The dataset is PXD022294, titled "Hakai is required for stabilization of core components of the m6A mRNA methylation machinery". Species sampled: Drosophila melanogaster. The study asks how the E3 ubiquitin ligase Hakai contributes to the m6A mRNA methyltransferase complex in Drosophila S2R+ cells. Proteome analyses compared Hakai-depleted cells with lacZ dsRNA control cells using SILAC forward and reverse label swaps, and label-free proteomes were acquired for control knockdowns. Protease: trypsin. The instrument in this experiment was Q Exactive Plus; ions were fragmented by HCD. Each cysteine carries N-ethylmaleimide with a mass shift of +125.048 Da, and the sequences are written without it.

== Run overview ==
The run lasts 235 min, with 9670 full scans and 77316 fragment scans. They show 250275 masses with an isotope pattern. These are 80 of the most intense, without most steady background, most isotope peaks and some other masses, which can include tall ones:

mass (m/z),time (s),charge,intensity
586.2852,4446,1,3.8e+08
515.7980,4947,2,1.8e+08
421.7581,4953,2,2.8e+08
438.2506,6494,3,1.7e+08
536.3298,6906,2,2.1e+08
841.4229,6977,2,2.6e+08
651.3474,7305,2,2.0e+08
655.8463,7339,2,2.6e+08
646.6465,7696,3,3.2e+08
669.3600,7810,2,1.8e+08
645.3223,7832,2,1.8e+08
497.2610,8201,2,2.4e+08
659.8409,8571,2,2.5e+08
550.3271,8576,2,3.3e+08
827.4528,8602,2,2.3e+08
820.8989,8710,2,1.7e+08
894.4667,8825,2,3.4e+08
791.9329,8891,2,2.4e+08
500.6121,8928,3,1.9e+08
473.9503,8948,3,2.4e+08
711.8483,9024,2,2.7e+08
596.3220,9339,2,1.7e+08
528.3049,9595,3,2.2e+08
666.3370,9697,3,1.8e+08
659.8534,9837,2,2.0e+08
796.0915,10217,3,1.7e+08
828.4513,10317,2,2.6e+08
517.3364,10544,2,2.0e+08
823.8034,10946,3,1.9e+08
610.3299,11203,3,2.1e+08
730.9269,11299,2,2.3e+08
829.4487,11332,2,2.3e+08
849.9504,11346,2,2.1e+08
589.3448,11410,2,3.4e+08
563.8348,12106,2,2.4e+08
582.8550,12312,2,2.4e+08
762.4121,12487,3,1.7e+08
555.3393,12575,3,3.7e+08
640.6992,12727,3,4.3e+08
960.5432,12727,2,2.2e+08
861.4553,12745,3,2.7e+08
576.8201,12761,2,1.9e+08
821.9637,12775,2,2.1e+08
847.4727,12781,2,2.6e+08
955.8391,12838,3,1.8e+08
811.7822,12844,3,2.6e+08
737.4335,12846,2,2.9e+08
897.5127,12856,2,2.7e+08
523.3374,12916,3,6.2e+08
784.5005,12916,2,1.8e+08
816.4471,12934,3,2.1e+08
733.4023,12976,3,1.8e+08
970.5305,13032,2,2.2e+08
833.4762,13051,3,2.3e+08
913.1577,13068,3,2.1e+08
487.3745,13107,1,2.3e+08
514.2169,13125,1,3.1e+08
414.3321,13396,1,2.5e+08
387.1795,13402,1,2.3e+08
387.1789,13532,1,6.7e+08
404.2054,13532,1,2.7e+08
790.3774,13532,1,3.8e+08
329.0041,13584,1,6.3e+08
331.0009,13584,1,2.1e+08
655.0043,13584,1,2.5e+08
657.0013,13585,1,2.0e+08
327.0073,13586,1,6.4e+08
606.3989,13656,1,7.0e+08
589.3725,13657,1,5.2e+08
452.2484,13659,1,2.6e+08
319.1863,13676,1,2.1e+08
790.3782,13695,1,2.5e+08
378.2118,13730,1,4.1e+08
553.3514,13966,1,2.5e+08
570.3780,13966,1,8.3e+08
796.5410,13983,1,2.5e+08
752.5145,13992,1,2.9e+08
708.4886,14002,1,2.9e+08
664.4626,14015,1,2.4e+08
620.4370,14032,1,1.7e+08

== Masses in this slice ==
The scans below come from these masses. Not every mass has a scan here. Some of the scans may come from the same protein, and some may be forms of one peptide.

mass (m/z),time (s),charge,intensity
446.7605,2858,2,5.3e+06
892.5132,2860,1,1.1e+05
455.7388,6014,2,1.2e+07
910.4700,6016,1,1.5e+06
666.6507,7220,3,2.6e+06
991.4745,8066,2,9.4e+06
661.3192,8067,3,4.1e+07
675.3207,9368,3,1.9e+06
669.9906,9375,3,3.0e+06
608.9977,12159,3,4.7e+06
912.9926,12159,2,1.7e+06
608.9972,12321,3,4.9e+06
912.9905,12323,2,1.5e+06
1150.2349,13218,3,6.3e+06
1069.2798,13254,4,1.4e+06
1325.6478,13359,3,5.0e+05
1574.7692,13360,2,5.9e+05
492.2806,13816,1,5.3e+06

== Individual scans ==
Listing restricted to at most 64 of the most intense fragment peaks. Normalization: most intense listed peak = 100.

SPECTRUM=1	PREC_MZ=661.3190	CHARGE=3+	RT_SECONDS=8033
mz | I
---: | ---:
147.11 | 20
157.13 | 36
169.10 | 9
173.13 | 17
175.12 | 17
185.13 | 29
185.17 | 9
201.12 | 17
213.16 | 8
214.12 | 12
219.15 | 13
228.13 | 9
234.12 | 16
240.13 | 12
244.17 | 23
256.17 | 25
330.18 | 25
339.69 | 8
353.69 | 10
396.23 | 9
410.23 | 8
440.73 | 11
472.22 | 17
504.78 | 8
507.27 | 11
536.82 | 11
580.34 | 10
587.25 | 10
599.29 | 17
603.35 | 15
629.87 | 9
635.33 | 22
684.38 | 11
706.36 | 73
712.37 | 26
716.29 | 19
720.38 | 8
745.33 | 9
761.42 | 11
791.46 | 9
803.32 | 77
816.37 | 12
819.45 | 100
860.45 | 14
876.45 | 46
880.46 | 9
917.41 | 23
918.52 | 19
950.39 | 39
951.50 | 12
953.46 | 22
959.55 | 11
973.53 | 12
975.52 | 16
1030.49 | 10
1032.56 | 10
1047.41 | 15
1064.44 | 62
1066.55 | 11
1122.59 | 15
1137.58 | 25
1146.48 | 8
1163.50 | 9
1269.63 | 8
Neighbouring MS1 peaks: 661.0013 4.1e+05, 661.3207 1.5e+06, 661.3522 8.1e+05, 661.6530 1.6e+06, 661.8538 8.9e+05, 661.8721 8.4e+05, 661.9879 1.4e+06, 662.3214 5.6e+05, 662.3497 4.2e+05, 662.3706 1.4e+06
Candidate: VQAHAGAALVNFSEDCPK
Estimated probability: 0.99
Protein: FI07923p (Karybeta3, Q9VN44)
Marked peaks: 819.45 b9 | 803.32 y6 | 706.36 b8 | 1064.44 y8 | 950.39 y7 | 157.13 int. AL-CO | 185.13 int. AL | 256.17 int. AAL | 244.17 y2 | 635.33 b7 | 147.11 y1 | 716.29 y5 | 918.52 b10 | 472.22 y3 | 1047.41 y8-NH3 | 214.12 int. VN | 507.27 b5 | 587.25 y4 | 1032.56 b11 | 353.69 b8 2+ | 1163.50 y9 | 791.46 a9 | 228.13 b2 | 185.17 int. LV-CO | 213.16 int. LV | 410.23 b9 2+ | 1146.48 y9-NH3

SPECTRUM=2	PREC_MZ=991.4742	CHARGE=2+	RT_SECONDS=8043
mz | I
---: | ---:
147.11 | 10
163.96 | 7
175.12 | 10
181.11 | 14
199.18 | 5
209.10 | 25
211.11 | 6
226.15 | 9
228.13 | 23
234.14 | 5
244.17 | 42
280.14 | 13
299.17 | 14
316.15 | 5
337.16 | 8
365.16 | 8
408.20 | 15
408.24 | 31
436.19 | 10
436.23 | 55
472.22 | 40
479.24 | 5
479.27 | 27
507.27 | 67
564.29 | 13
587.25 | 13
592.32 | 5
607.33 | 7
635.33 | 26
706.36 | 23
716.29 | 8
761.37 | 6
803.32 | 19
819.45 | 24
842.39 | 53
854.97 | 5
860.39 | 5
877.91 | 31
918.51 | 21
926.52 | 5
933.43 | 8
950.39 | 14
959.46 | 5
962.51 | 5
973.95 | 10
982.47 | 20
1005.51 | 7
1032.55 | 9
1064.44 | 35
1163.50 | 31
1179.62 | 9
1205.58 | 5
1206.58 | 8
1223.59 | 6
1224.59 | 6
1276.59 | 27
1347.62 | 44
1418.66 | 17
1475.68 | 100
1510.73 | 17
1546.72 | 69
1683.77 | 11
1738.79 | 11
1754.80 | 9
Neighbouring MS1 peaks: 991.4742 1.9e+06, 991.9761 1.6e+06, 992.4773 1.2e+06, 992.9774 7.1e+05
Same neutral mass as scan 1, in a different charge state and at about the same time. Recurring here: scan 1's y2, y3, y4, y5, y6, y7, y8 and y9.
Candidate: VQAHAGAALVNFSEDCPK
Estimated probability: 0.99
Protein: FI07923p (Karybeta3, Q9VN44)
Marked peaks: 1475.68 y13 | 1546.72 y14 | 507.27 b5 | 436.23 b4 | 842.39 y15 2+ | 1347.62 y11 | 244.17 y2 | 472.22 y3 | 1064.44 y8 | 1163.50 y9 | 408.24 a4 | 877.91 y16 2+ | 479.27 a5 | 1276.59 y10 | 635.33 b7 | 209.10 int. AH | 819.45 b9 | 228.13 b2 | 706.36 b8 | 918.51 b10 | 982.47 parent-H2O 2+ | 803.32 y6 | 1418.66 y12 | 1510.73 b15 | 408.20 int. QAHA | 181.11 int. AH-CO | 950.39 y7 | 299.17 b3 | 564.29 b6 | 280.14 int. AHA | 587.25 y4 | 1738.79 b16 | 1683.77 y15 | 147.11 y1 | 226.15 y2-H2O | 1179.62 b12 | 1754.80 y16 | 1032.55 b11 | 933.43 y17-NH3 2+ | 337.16 int. QAH | 716.29 y5 | 607.33 a7 | 211.11 b2-NH3

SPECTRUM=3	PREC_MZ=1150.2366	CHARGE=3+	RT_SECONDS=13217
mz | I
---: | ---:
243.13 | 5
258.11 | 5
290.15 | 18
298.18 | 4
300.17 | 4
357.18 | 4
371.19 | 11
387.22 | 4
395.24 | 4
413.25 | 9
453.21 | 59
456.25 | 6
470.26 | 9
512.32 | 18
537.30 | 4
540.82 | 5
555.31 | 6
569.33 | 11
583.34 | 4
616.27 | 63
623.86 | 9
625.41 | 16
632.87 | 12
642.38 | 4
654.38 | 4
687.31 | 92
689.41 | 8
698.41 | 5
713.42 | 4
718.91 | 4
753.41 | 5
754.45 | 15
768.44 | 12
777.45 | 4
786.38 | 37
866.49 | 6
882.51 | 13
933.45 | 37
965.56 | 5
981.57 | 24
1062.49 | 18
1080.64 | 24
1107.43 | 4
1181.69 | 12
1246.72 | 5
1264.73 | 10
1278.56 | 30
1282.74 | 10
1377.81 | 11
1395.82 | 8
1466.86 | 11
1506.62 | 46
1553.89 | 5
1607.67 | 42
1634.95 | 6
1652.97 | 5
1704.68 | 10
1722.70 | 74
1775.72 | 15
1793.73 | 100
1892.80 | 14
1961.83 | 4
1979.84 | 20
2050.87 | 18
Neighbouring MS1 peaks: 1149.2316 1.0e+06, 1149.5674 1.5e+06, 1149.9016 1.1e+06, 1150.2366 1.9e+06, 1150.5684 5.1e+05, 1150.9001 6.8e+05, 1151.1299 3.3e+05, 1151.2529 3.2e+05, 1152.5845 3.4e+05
Candidate: GNKLVLEQVVTTIASVADTCESEFVAYYDR at M+3
Estimated probability: 0.99
Protein: FI07923p (Karybeta3, Q9VN44)
Marked peaks: 1793.73 y14 | 687.31 y5 | 1722.70 y13 | 616.27 y4 | 453.21 y3 | 1506.62 y11 | 1607.67 y12 | 786.38 y6 | 933.45 y7 | 1278.56 y10 | 981.57 b9 | 1080.64 b10 | 1979.84 y16 | 290.15 y2 | 2050.87 y17 | 1062.49 y8 | 512.32 b5 | 625.41 b6 | 1775.72 y14-H2O | 754.45 b7 | 1892.80 y15 | 882.51 b8 | 1181.69 b11 | 768.44 b15-H2O 2+ | 632.87 b12-H2O 2+ | 1466.86 b14 | 371.19 int. LEQ | 1377.81 b13-H2O | 1704.68 y13-H2O | 1282.74 b12 | 1264.73 b12-H2O | 470.26 int. VLEQ | 413.25 b4 | 1395.82 b13 | 689.41 b13-H2O 2+ | 1634.95 b16-H2O | 456.25 int. EQVV | 258.11 int. EQ | 1553.89 b15 | 540.82 b10 2+ | 243.13 int. LE | 1652.97 b16 | 698.41 b13 2+ | 777.45 b15 2+ | 357.18 int. EQV | 395.24 b4-H2O | 1961.83 y16-H2O | 300.17 b3 | 387.22 int. TTIA

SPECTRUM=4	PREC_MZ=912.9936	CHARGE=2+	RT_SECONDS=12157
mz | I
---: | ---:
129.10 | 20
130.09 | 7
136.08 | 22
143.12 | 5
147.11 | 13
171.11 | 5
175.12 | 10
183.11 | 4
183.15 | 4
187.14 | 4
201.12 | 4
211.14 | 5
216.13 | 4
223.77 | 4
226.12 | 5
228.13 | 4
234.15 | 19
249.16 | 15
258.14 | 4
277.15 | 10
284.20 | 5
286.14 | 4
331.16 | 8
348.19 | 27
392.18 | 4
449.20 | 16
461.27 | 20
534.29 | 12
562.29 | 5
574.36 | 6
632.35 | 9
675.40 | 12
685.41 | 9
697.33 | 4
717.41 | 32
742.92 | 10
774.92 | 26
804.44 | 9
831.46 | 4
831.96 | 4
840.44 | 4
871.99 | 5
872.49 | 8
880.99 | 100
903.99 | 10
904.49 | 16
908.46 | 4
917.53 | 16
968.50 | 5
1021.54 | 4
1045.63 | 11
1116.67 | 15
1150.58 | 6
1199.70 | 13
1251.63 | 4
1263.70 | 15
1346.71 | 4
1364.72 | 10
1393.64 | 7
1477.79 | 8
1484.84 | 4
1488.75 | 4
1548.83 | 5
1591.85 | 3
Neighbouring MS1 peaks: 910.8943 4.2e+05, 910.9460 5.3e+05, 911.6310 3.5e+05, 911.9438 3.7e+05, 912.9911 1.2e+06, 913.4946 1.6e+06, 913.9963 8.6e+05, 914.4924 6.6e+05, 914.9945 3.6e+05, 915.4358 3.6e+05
Candidate: YLDGIM[Oxidation]AKLETILNSK
Estimated probability: 0.99
Protein: FI07923p (Karybeta3, Q9VN44)
Marked peaks: 880.99 parent-CH4SO 2+ | 717.41 y13 2+ | 348.19 y3 | 774.92 y14 2+ | 136.08 imm(Y) | 129.10 y1-H2O | 461.27 y4 | 234.15 y2 | 904.49 parent-NH3 2+ | 449.20 b4 | 917.53 y8 | 249.16 a2 | 1116.67 y10 | 1263.70 y11 | 147.11 y1 | 1199.70 y11-CH4SO | 675.40 y6 | 534.29 a5 | 1045.63 y9 | 277.15 b2 | 903.99 parent-H2O 2+ | 1364.72 b12 | 742.92 y14-CH4SO 2+ | 685.41 y13-CH4SO 2+ | 632.35 y11 2+ | 804.44 y7 | 1477.79 b13 | 331.16 y3-NH3 | 130.09 y1-NH3 | 1150.58 b10 | 574.36 y5 | 562.29 b5 | 143.12 int. GI-CO | 1548.83 y14 | 171.11 int. GI | 286.14 int. LDG | 228.13 int. LN | 831.96 y15 2+ isotope | 908.46 b8 | 1021.54 b9 | 1251.63 b11 | 1484.84 y14-CH4SO | 392.18 b3 | 216.13 y2-H2O | 1346.71 b12-H2O | 831.46 y15 2+ | 1591.85 b14

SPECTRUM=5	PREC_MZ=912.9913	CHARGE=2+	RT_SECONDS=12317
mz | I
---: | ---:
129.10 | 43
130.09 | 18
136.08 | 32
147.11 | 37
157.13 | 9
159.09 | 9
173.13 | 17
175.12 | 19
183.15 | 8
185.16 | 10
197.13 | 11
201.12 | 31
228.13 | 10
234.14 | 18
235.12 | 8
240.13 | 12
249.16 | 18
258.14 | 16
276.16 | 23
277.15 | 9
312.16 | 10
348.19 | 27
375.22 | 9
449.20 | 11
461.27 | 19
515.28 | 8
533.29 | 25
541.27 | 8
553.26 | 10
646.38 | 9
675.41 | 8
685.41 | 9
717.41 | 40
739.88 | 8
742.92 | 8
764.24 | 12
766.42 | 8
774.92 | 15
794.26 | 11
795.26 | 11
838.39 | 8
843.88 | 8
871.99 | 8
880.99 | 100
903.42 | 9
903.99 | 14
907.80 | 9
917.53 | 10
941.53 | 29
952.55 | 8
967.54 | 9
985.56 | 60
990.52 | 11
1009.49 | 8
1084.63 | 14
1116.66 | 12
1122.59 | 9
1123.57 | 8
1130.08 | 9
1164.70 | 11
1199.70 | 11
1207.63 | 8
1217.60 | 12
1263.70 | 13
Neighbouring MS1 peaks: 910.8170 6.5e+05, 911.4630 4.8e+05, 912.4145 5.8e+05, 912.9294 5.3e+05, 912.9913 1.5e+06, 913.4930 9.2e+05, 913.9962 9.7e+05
The same precursor as scan 4, but 3 min later. Shared peaks include that scan's y3, y4, y6, y8, y10, y11, y13 2+ and y14 2+.
Candidate: YLDGIM[Oxidation]AKLETILNSK
Estimated probability: 0.99
Protein: FI07923p (Karybeta3, Q9VN44)
Marked peaks: 880.99 parent-CH4SO 2+ | 129.10 y1-H2O | 717.41 y13 2+ | 147.11 y1 | 136.08 imm(Y) | 348.19 y3 | 461.27 y4 | 249.16 a2 | 234.14 y2 | 130.09 y1-NH3 | 774.92 y14 2+ | 903.99 parent-H2O 2+ | 1263.70 y11 | 1116.66 y10 | 1199.70 y11-CH4SO | 449.20 b4 | 917.53 y8 | 277.15 b2 | 685.41 y13-CH4SO 2+ | 675.41 y6 | 742.92 y14-CH4SO 2+

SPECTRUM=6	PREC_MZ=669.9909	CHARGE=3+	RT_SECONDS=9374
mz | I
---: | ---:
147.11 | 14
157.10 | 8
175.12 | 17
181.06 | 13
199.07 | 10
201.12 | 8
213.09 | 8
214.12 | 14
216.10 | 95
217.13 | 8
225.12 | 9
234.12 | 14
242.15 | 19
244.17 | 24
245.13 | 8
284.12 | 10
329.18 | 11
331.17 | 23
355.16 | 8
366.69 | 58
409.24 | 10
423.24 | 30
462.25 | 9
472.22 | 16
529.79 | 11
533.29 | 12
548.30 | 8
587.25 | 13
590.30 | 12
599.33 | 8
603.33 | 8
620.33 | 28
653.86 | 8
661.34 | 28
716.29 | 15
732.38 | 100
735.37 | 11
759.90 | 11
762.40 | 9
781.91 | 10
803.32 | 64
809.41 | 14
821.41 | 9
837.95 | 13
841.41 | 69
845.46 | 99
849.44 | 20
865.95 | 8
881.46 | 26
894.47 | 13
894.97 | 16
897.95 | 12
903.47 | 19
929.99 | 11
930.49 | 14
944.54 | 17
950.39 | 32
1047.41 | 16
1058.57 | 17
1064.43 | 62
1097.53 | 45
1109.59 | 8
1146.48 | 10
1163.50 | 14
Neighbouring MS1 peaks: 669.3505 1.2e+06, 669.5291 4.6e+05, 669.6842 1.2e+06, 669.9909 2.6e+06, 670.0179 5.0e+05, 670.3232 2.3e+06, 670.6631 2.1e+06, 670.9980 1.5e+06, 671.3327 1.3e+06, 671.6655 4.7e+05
Against scan 1, the neutral mass is about 26.02 Da heavier. The peaks in common include that scan's y2, y3, y4, y5, y6, y7, y8 and y9. Shifted by that mass, divided by the ion's charge: that scan's b5 to 533.29, b7 to 661.34, b8 to 732.38, b8 2+ to 366.69, b9 to 845.46.
Candidate: [Delta:H(2)C(2)]-VQAHAGAALVNFSEDCPK
Estimated probability: 0.60
Other candidates: anything else [0.40]
Protein: FI07923p (Karybeta3, Q9VN44), if the peptide is right
Marked peaks: 732.38 b8 | 845.46 b9 | 803.32 y6 | 1064.43 y8 | 366.69 b8 2+ | 950.39 y7 | 423.24 b9 2+ | 661.34 b7 | 244.17 y2 | 331.17 b7 2+ | 1058.57 b11 | 944.54 b10 | 1047.41 y8-NH3 | 472.22 y3 | 716.29 y5 | 214.12 int. VN | 1163.50 y9 | 147.11 y1 | 587.25 y4 | 590.30 b6 | 533.29 b5 | 529.79 b11 2+ | 1146.48 y9-NH3 | 462.25 b4 | 603.33 b12 2+

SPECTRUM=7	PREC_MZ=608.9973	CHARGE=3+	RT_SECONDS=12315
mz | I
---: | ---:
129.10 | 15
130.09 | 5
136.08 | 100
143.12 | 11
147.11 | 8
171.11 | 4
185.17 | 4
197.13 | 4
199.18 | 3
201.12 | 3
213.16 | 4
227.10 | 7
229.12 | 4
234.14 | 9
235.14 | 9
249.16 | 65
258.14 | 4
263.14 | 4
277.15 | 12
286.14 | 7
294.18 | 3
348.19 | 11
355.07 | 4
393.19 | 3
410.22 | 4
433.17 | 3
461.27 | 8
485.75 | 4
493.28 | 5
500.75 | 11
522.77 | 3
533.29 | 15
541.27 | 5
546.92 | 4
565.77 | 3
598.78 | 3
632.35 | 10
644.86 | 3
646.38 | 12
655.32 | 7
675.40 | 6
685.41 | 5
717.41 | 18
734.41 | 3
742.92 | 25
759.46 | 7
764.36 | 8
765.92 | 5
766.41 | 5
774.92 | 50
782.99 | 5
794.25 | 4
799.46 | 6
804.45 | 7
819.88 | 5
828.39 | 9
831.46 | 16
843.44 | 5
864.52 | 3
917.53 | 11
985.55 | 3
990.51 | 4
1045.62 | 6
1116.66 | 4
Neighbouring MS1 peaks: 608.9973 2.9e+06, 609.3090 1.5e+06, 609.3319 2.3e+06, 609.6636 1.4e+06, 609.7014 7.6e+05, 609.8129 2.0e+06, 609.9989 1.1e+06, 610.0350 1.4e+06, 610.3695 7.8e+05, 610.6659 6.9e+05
The same neutral mass as scan 5, at another charge and at about the same time. Recurring here: scan 5's y2, y3, y4, y6, y8, y10, y13 2+ and y14 2+.
Candidate: YLDGIM[Oxidation]AKLETILNSK
Estimated probability: 0.99
Protein: FI07923p (Karybeta3, Q9VN44)
Marked peaks: 136.08 imm(Y) | 249.16 a2 | 774.92 y14 2+ | 742.92 y14-CH4SO 2+ | 717.41 y13 2+ | 831.46 y15 2+ | 129.10 y1-H2O | 277.15 b2 | 348.19 y3 | 143.12 int. GI-CO | 917.53 y8 | 632.35 y11 2+ | 234.14 y2 | 147.11 y1 | 461.27 y4 | 804.45 y7 | 286.14 int. LDG | 675.40 y6 | 799.46 y15-CH4SO 2+ | 1045.62 y9 | 766.41 y14-NH3 2+ | 685.41 y13-CH4SO 2+ | 765.92 y14-H2O 2+ | 130.09 y1-NH3 | 1116.66 y10 | 229.12 int. LD | 171.11 int. GI | 201.12 int. LD-CO | 433.17 int. DGIM[Oxidation]

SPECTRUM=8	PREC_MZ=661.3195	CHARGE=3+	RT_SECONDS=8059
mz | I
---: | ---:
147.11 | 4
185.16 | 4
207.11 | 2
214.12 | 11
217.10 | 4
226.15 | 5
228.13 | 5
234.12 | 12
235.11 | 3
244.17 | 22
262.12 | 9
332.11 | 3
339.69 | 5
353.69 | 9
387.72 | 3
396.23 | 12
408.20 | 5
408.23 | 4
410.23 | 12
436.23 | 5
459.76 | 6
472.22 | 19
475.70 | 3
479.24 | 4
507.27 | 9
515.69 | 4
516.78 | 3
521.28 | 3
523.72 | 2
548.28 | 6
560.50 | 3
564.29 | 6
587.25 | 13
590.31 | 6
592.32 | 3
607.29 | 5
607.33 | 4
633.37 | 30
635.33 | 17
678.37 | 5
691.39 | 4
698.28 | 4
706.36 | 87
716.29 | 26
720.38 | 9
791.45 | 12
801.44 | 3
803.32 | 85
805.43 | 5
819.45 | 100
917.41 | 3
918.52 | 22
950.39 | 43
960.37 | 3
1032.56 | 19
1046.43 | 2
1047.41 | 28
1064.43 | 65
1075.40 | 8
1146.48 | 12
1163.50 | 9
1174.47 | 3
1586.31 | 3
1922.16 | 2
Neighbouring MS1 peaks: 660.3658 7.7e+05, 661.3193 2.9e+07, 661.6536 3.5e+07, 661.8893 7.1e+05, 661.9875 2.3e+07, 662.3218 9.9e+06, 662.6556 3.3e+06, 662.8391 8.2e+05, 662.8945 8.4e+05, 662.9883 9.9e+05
The same precursor as scan 1 and at about the same time. Recurring here: scan 1's y2, y3, y4, y5, y6, y7, y8 and y9.
Candidate: VQAHAGAALVNFSEDCPK
Estimated probability: 0.99
Protein: FI07923p (Karybeta3, Q9VN44)
Marked peaks: 819.45 b9 | 706.36 b8 | 803.32 y6 | 1064.43 y8 | 950.39 y7 | 1047.41 y8-NH3 | 716.29 y5 | 244.17 y2 | 918.52 b10 | 472.22 y3 | 1032.56 b11 | 635.33 b7 | 587.25 y4 | 1146.48 y9-NH3 | 234.12 int. NF-CO | 410.23 b9 2+ | 791.45 a9 | 214.12 int. VN | 507.27 b5 | 262.12 int. NF | 1163.50 y9 | 353.69 b8 2+ | 564.29 b6 | 459.76 b10 2+ | 590.31 b12 2+ | 408.20 int. QAHA | 228.13 b2 | 678.37 a8 | 436.23 b4 | 226.15 y2-H2O | 147.11 y1 | 408.23 a4 | 698.28 y5-H2O | 217.10 int. FS-H2O | 607.33 a7 | 332.11 int. SED | 801.44 b9-H2O | 235.11 int. FS | 516.78 b11 2+ | 475.70 y7 2+ | 1046.43 y8-H2O | 523.72 y8-H2O 2+ | 207.11 int. FS-CO

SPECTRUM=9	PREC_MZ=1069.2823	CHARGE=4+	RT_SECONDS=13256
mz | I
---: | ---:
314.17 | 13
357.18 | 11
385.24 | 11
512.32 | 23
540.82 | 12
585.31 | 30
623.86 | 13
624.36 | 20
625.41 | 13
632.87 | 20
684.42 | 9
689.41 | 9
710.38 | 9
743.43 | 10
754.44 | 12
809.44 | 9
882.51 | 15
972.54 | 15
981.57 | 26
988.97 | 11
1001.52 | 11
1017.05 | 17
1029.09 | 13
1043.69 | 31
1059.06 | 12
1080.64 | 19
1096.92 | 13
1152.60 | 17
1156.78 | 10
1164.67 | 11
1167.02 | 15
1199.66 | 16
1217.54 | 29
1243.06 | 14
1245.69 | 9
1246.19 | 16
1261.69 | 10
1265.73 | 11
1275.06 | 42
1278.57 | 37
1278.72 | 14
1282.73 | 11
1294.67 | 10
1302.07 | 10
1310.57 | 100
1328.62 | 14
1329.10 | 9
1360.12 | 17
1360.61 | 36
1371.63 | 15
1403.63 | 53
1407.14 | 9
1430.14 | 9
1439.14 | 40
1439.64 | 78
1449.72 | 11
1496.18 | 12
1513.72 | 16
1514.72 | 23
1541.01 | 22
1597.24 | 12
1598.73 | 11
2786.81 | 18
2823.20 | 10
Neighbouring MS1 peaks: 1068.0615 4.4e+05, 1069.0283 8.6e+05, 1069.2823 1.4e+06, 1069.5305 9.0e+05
Candidate: GNKLVLEQVVTTIASVADTCESEFVAYYDRLM[Oxidation]PCLK at M+2
Estimated probability: 0.90
Protein: FI07923p (Karybeta3, Q9VN44)
Marked peaks: 1310.57 y20 2+ | 1439.64 y23 2+ isotope | 1403.63 y22 2+ | 1275.06 y19 2+ | 1439.14 y23 2+ | 1278.57 y20-CH4SO 2+ | 1360.61 y21 2+ isotope | 585.31 y4 | 1217.54 y18 2+ | 981.57 b9 | 512.32 b5 | 1514.72 y11 isotope | 632.87 b12-H2O 2+ | 1080.64 b10 | 1360.12 y21 2+ | 1513.72 y11 | 1371.63 y22-CH4SO 2+ | 1167.02 y17 2+ | 882.51 b8 | 1243.06 y19-CH4SO 2+ | 625.41 b6 | 754.44 b7 | 540.82 b10 2+ | 1164.67 b11-NH3 | 1282.73 b12 | 1449.72 y11-CH4SO | 357.18 int. EQV | 1001.52 y7 | 1302.07 y20-NH3 2+ | 1430.14 y23-H2O 2+ | 689.41 b13-H2O 2+ | 1407.14 y23-CH4SO 2+

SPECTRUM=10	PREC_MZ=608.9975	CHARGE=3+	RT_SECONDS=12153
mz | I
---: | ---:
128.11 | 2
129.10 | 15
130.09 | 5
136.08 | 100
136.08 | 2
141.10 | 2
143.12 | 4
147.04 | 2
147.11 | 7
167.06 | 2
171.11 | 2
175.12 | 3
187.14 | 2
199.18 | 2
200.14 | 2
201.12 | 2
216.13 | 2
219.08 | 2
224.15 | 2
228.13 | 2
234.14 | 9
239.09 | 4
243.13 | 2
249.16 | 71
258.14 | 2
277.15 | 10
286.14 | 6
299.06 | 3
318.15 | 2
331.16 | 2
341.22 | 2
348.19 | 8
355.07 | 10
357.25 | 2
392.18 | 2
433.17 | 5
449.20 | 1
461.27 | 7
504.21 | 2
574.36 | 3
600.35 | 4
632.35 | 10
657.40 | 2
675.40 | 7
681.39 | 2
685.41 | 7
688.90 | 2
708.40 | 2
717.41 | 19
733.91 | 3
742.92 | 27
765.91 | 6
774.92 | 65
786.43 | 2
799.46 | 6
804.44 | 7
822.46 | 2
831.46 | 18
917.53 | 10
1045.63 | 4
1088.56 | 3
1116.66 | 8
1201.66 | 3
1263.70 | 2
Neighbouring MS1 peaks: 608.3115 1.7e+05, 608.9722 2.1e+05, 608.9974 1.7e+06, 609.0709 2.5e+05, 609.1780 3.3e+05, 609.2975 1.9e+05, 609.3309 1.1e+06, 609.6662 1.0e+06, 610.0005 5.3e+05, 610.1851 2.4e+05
Same precursor as scan 7, but 3 min earlier. Shared peaks include scan 7's y7, y8, y9, y10, y11 2+, y13 2+, y14 2+ and y15 2+.
Candidate: YLDGIM[Oxidation]AKLETILNSK
Estimated probability: 0.99
Protein: FI07923p (Karybeta3, Q9VN44)
Marked peaks: 136.08 imm(Y) | 249.16 a2 | 774.92 y14 2+ | 742.92 y14-CH4SO 2+ | 717.41 y13 2+ | 831.46 y15 2+ | 129.10 y1-H2O | 632.35 y11 2+ | 277.15 b2 | 917.53 y8 | 234.14 y2 | 1116.66 y10 | 348.19 y3 | 804.44 y7 | 675.40 y6 | 685.41 y13-CH4SO 2+ | 461.27 y4 | 147.11 y1 | 765.91 y14-H2O 2+ | 286.14 int. LDG | 799.46 y15-CH4SO 2+ | 433.17 int. DGIM[Oxidation] | 130.09 y1-NH3 | 1045.63 y9 | 143.12 int. GI-CO | 600.35 y11-CH4SO 2+ | 574.36 y5 | 331.16 y3-NH3 | 688.90 y12 2+ | 228.13 int. LN | 318.15 int. GIM[Oxidation] | 216.13 y2-H2O | 200.14 int. AK | 1263.70 y11 | 708.40 y13-H2O 2+ | 392.18 b3 | 243.13 int. LE | 657.40 y6-H2O | 219.08 int. M[Oxidation]A | 786.43 y7-H2O | 341.22 int. ILN | 171.11 int. GI | 822.46 y15-H2O 2+ | 449.20 b4

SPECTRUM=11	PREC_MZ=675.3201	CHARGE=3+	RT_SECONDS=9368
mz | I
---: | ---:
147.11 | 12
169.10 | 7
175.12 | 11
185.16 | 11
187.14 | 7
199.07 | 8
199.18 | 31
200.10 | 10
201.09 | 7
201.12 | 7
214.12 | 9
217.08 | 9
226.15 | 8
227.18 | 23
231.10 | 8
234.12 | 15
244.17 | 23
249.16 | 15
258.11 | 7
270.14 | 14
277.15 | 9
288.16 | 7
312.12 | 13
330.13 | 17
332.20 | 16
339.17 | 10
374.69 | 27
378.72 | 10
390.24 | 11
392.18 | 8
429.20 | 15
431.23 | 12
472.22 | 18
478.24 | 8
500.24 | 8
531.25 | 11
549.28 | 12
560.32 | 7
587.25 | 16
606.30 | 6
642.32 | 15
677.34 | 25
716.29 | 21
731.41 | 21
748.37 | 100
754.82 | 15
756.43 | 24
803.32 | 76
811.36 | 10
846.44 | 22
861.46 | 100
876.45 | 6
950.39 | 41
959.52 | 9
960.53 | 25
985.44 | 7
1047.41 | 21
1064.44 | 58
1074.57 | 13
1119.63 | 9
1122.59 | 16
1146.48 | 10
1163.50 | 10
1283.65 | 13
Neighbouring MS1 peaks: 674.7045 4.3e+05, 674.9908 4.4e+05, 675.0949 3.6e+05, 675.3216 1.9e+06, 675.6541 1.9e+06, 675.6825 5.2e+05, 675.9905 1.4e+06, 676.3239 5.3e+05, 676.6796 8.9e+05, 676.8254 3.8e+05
Against scan 8, the neutral mass is about 42.00 Da heavier. Recurring here: that scan's y2, y3, y4, y5, y6, y7, y8 and y9. Shifted by that mass: scan 8's b4 to 478.24, b5 to 549.28, b6 to 606.30, b7 to 677.34, b8 to 748.37.
Candidate: [Acetyl]-VQAHAGAALVNFSEDCPK
Estimated probability: 0.85
Other candidates: anything else [0.15]
Protein: FI07923p (Karybeta3, Q9VN44)
Marked peaks: 748.37 b8 | 861.46 b9 | 803.32 y6 | 1064.44 y8 | 950.39 y7 | 374.69 b8 2+ | 677.34 b7 | 960.53 b10 | 244.17 y2 | 1047.41 y8-NH3 | 716.29 y5 | 472.22 y3 | 587.25 y4 | 270.14 b2 | 1074.57 b11 | 549.28 b5 | 147.11 y1 | 431.23 b9 2+ | 1163.50 y9 | 339.17 b7 2+ | 1146.48 y9-NH3 | 200.10 int. QA | 214.12 int. VN | 217.08 int. SE | 478.24 b4 | 226.15 y2-H2O | 199.07 int. SE-H2O | 606.30 b6

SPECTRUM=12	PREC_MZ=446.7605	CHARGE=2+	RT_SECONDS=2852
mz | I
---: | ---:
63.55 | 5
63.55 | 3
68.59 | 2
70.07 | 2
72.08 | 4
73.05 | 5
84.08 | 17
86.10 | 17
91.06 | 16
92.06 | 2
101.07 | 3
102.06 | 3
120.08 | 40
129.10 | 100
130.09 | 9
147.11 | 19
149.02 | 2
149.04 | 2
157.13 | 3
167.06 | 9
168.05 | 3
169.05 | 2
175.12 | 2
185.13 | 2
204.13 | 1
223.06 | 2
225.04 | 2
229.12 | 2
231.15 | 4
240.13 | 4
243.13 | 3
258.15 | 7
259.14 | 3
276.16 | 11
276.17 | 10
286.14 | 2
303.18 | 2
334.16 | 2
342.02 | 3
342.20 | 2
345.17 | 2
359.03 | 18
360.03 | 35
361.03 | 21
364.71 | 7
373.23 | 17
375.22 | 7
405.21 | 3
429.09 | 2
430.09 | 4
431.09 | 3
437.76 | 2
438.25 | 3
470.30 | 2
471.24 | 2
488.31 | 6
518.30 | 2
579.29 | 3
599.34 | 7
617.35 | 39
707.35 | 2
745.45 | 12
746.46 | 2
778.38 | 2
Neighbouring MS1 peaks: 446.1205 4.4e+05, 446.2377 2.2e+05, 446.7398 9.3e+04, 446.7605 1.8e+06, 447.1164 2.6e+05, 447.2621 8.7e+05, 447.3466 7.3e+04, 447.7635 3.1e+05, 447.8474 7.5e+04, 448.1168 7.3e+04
Candidate: FKELVEK
Estimated probability: 0.99
Protein: FI07923p (Karybeta3, Q9VN44)
Marked peaks: 129.10 y1-H2O | 120.08 imm(F) | 617.35 y5 | 147.11 y1 | 86.10 imm(L/I) | 84.08 imm(K-NH3) | 373.23 y6 2+ | 745.45 y6 | 276.16 y2 | 276.17 b2 | 130.09 y1-NH3 | 258.15 y2-H2O | 599.34 y5-H2O | 364.71 y6-NH3 2+ | 375.22 y3 | 488.31 y4 | 72.08 imm(V) | 405.21 b3 | 259.14 b2-NH3 | 243.13 int. EL | 438.25 parent-NH3 2+ | 102.06 imm(E) | 342.20 int. ELV | 437.76 parent-H2O 2+ | 470.30 y4-H2O | 518.30 b4 | 229.12 int. VE | 471.24 int. ELVE

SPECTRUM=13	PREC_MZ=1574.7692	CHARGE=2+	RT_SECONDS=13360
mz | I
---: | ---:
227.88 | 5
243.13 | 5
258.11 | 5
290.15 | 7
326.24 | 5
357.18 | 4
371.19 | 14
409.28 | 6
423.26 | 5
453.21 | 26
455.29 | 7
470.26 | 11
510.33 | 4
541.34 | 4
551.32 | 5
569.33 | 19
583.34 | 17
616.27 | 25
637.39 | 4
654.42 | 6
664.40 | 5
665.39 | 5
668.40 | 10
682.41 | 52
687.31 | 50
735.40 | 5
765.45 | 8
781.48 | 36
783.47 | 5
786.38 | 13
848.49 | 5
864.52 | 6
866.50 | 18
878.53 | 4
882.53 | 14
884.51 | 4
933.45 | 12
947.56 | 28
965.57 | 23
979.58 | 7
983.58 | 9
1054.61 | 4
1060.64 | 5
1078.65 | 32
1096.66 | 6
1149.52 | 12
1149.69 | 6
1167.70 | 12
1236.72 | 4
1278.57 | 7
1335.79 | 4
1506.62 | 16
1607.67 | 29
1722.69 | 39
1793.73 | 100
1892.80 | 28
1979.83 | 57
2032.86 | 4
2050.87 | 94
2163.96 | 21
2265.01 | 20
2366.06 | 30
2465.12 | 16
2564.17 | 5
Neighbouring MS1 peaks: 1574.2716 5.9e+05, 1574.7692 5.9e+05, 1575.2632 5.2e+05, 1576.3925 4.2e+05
Candidate: LVLEQVVTTIASVADTCESEFVAYYDR at M+2
Estimated probability: 0.99
Protein: FI07923p (Karybeta3, Q9VN44)
Marked peaks: 1793.73 y14 | 2050.87 y17 | 1979.83 y16 | 682.41 b6 | 687.31 y5 | 1722.69 y13 | 781.48 b7 | 1078.65 b10-H2O | 2366.06 y20 | 1607.67 y12 | 1892.80 y15 | 453.21 y3 | 616.27 y4 | 965.57 b9-H2O | 2163.96 y18 | 2265.01 y19 | 583.34 b5 | 1506.62 y11 | 2465.12 y21 | 882.53 b8 | 371.19 int. LEQ | 786.38 y6 | 933.45 y7 | 1149.52 y9 | 1167.70 b11 | 470.26 int. VLEQ | 983.58 b9 | 455.29 b4 | 1278.57 y10 | 290.15 y2 | 654.42 a6 | 864.52 b8-H2O | 1096.66 b10 | 1149.69 b11-H2O | 326.24 b3 | 665.39 b6-NH3 | 243.13 int. LE | 2564.17 y22 | 258.11 int. EQ | 664.40 b6-H2O | 2032.86 y17-H2O | 1236.72 b12-H2O | 1335.79 b13-H2O | 357.18 int. EQV

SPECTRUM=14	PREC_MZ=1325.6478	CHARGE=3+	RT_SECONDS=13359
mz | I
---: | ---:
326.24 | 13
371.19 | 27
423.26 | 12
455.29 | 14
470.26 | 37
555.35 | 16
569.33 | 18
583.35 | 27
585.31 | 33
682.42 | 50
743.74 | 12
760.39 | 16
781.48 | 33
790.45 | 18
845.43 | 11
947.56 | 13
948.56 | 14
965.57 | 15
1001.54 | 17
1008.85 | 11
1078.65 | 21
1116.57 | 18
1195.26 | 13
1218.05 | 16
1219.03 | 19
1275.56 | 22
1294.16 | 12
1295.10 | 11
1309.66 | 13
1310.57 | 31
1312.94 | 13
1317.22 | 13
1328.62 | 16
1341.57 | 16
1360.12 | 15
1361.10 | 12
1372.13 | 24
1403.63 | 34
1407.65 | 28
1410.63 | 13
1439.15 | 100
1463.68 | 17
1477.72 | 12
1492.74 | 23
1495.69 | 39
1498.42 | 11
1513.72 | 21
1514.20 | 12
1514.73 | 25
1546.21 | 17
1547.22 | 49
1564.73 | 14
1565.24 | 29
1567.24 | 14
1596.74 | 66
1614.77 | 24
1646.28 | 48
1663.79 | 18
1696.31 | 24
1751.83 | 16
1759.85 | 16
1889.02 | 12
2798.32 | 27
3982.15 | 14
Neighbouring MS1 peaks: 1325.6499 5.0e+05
Candidate: LVLEQVVTTIASVADTCESEFVAYYDRLM[Oxidation]PCLK at M+2
Estimated probability: 0.99
Protein: FI07923p (Karybeta3, Q9VN44)
Marked peaks: 1439.15 y23 2+ | 1596.74 y26 2+ | 682.42 b6 | 1646.28 y27 2+ | 1495.69 y24 2+ | 470.26 int. VLEQ | 1403.63 y22 2+ | 585.31 y4 | 781.48 b7 | 1310.57 y20 2+ | 583.35 b5 | 371.19 int. LEQ | 1514.73 y11 isotope | 1513.72 y11 | 1078.65 b10-H2O | 1116.57 y8 | 1463.68 y24-CH4SO 2+ | 1546.21 y25 2+ | 1001.54 y7 | 555.35 a5 | 1759.85 y13 | 965.57 b9-H2O | 1360.12 y21 2+ | 455.29 b4 | 326.24 b3 | 845.43 y6

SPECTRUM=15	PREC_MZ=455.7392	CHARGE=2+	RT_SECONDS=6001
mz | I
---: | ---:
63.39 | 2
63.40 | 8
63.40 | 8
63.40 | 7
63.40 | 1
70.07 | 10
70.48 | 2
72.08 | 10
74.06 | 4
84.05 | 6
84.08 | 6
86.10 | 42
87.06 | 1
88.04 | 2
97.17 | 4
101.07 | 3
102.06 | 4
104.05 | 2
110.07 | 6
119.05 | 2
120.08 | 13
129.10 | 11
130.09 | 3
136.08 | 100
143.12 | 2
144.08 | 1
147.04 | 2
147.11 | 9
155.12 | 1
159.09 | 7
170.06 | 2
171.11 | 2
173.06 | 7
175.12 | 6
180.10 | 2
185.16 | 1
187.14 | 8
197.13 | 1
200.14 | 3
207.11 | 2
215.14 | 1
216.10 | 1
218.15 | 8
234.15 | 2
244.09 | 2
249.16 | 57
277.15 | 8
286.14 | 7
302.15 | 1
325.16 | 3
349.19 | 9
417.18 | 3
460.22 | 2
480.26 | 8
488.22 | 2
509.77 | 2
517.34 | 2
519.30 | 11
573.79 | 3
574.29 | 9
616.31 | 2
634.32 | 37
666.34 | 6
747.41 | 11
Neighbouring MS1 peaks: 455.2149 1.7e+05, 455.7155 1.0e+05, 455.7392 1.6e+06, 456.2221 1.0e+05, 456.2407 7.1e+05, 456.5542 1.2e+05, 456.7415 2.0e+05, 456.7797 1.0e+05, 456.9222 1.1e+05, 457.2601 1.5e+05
Compared with scan 5, this peptide measures about 914.50 Da lighter. Recurring here: scan 5's b2 and y1. Shifted by that mass: that scan's y11 to 349.19 (y3 here).
Candidate: YLDGIMAK
Estimated probability: 0.99
Protein: FI07923p (Karybeta3, Q9VN44)
Marked peaks: 136.08 imm(Y) | 249.16 a2 | 86.10 imm(L/I) | 634.32 y6 | 747.41 y7 | 519.30 y5 | 129.10 y1-H2O | 147.11 y1 | 349.19 y3 | 218.15 y2 | 277.15 b2 | 173.06 int. DG | 286.14 int. LDG | 84.08 imm(K-NH3) | 130.09 y1-NH3 | 417.18 int. DGIM | 200.14 y2-H2O | 104.05 imm(M) | 616.31 y6-H2O | 88.04 imm(D) | 143.12 int. GI-CO | 171.11 int. GI | 302.15 int. GIM

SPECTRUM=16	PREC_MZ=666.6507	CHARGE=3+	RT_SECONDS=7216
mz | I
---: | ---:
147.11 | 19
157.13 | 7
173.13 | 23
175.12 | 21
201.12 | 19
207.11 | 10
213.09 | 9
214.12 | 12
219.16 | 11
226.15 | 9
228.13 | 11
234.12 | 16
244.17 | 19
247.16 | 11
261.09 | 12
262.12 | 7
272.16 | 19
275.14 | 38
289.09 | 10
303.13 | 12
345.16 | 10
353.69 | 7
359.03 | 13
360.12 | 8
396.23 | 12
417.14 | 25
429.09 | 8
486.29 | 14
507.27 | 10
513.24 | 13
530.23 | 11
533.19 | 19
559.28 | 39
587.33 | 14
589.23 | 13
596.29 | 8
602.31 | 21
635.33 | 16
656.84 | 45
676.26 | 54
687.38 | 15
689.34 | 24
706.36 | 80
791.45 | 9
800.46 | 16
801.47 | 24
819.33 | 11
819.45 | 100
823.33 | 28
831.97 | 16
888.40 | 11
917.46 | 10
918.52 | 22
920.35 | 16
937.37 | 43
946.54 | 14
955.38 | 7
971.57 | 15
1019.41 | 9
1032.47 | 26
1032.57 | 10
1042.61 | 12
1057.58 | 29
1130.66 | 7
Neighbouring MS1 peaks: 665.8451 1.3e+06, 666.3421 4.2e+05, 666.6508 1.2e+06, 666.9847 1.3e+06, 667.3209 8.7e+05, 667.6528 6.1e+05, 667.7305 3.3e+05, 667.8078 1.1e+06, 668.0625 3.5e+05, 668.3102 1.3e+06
Candidate: no peptide assigned

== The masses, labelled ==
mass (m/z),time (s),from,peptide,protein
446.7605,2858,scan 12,FKELVEK,Karybeta3
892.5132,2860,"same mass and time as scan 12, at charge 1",FKELVEK,Karybeta3
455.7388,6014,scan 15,YLDGIMAK,Karybeta3
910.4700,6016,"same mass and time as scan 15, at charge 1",YLDGIMAK,Karybeta3
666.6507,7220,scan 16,unlabelled,-
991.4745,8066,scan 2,VQAHAGAALVNFSEDCPK,Karybeta3
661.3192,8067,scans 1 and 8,VQAHAGAALVNFSEDCPK,Karybeta3
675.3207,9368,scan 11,[Acetyl]-VQAHAGAALVNFSEDCPK,Karybeta3
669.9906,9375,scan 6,[Delta:H(2)C(2)]-VQAHAGAALVNFSEDCPK (uncertain),"Karybeta3, if the peptide is right"
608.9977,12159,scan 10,YLDGIM[Oxidation]AKLETILNSK,Karybeta3
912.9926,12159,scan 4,YLDGIM[Oxidation]AKLETILNSK,Karybeta3
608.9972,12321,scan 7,YLDGIM[Oxidation]AKLETILNSK,Karybeta3
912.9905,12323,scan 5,YLDGIM[Oxidation]AKLETILNSK,Karybeta3
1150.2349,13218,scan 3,GNKLVLEQVVTTIASVADTCESEFVAYYDR at M+3,Karybeta3
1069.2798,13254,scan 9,GNKLVLEQVVTTIASVADTCESEFVAYYDRLM[Oxidation]PCLK at M+2,Karybeta3
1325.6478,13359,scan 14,LVLEQVVTTIASVADTCESEFVAYYDRLM[Oxidation]PCLK at M+2,Karybeta3
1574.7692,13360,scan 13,LVLEQVVTTIASVADTCESEFVAYYDR at M+2,Karybeta3
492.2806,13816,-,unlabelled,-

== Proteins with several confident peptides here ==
- Scans 1, 2, 3, 4, 5, 7, 8, 9, 10, 11, 12, 13, 14 and 15: 8 peptides of FI07923p (Karybeta3, Q9VN44). These scans cover residues 459-476 and 482-540 of its 1105 residues. Scan 6 may belong here too.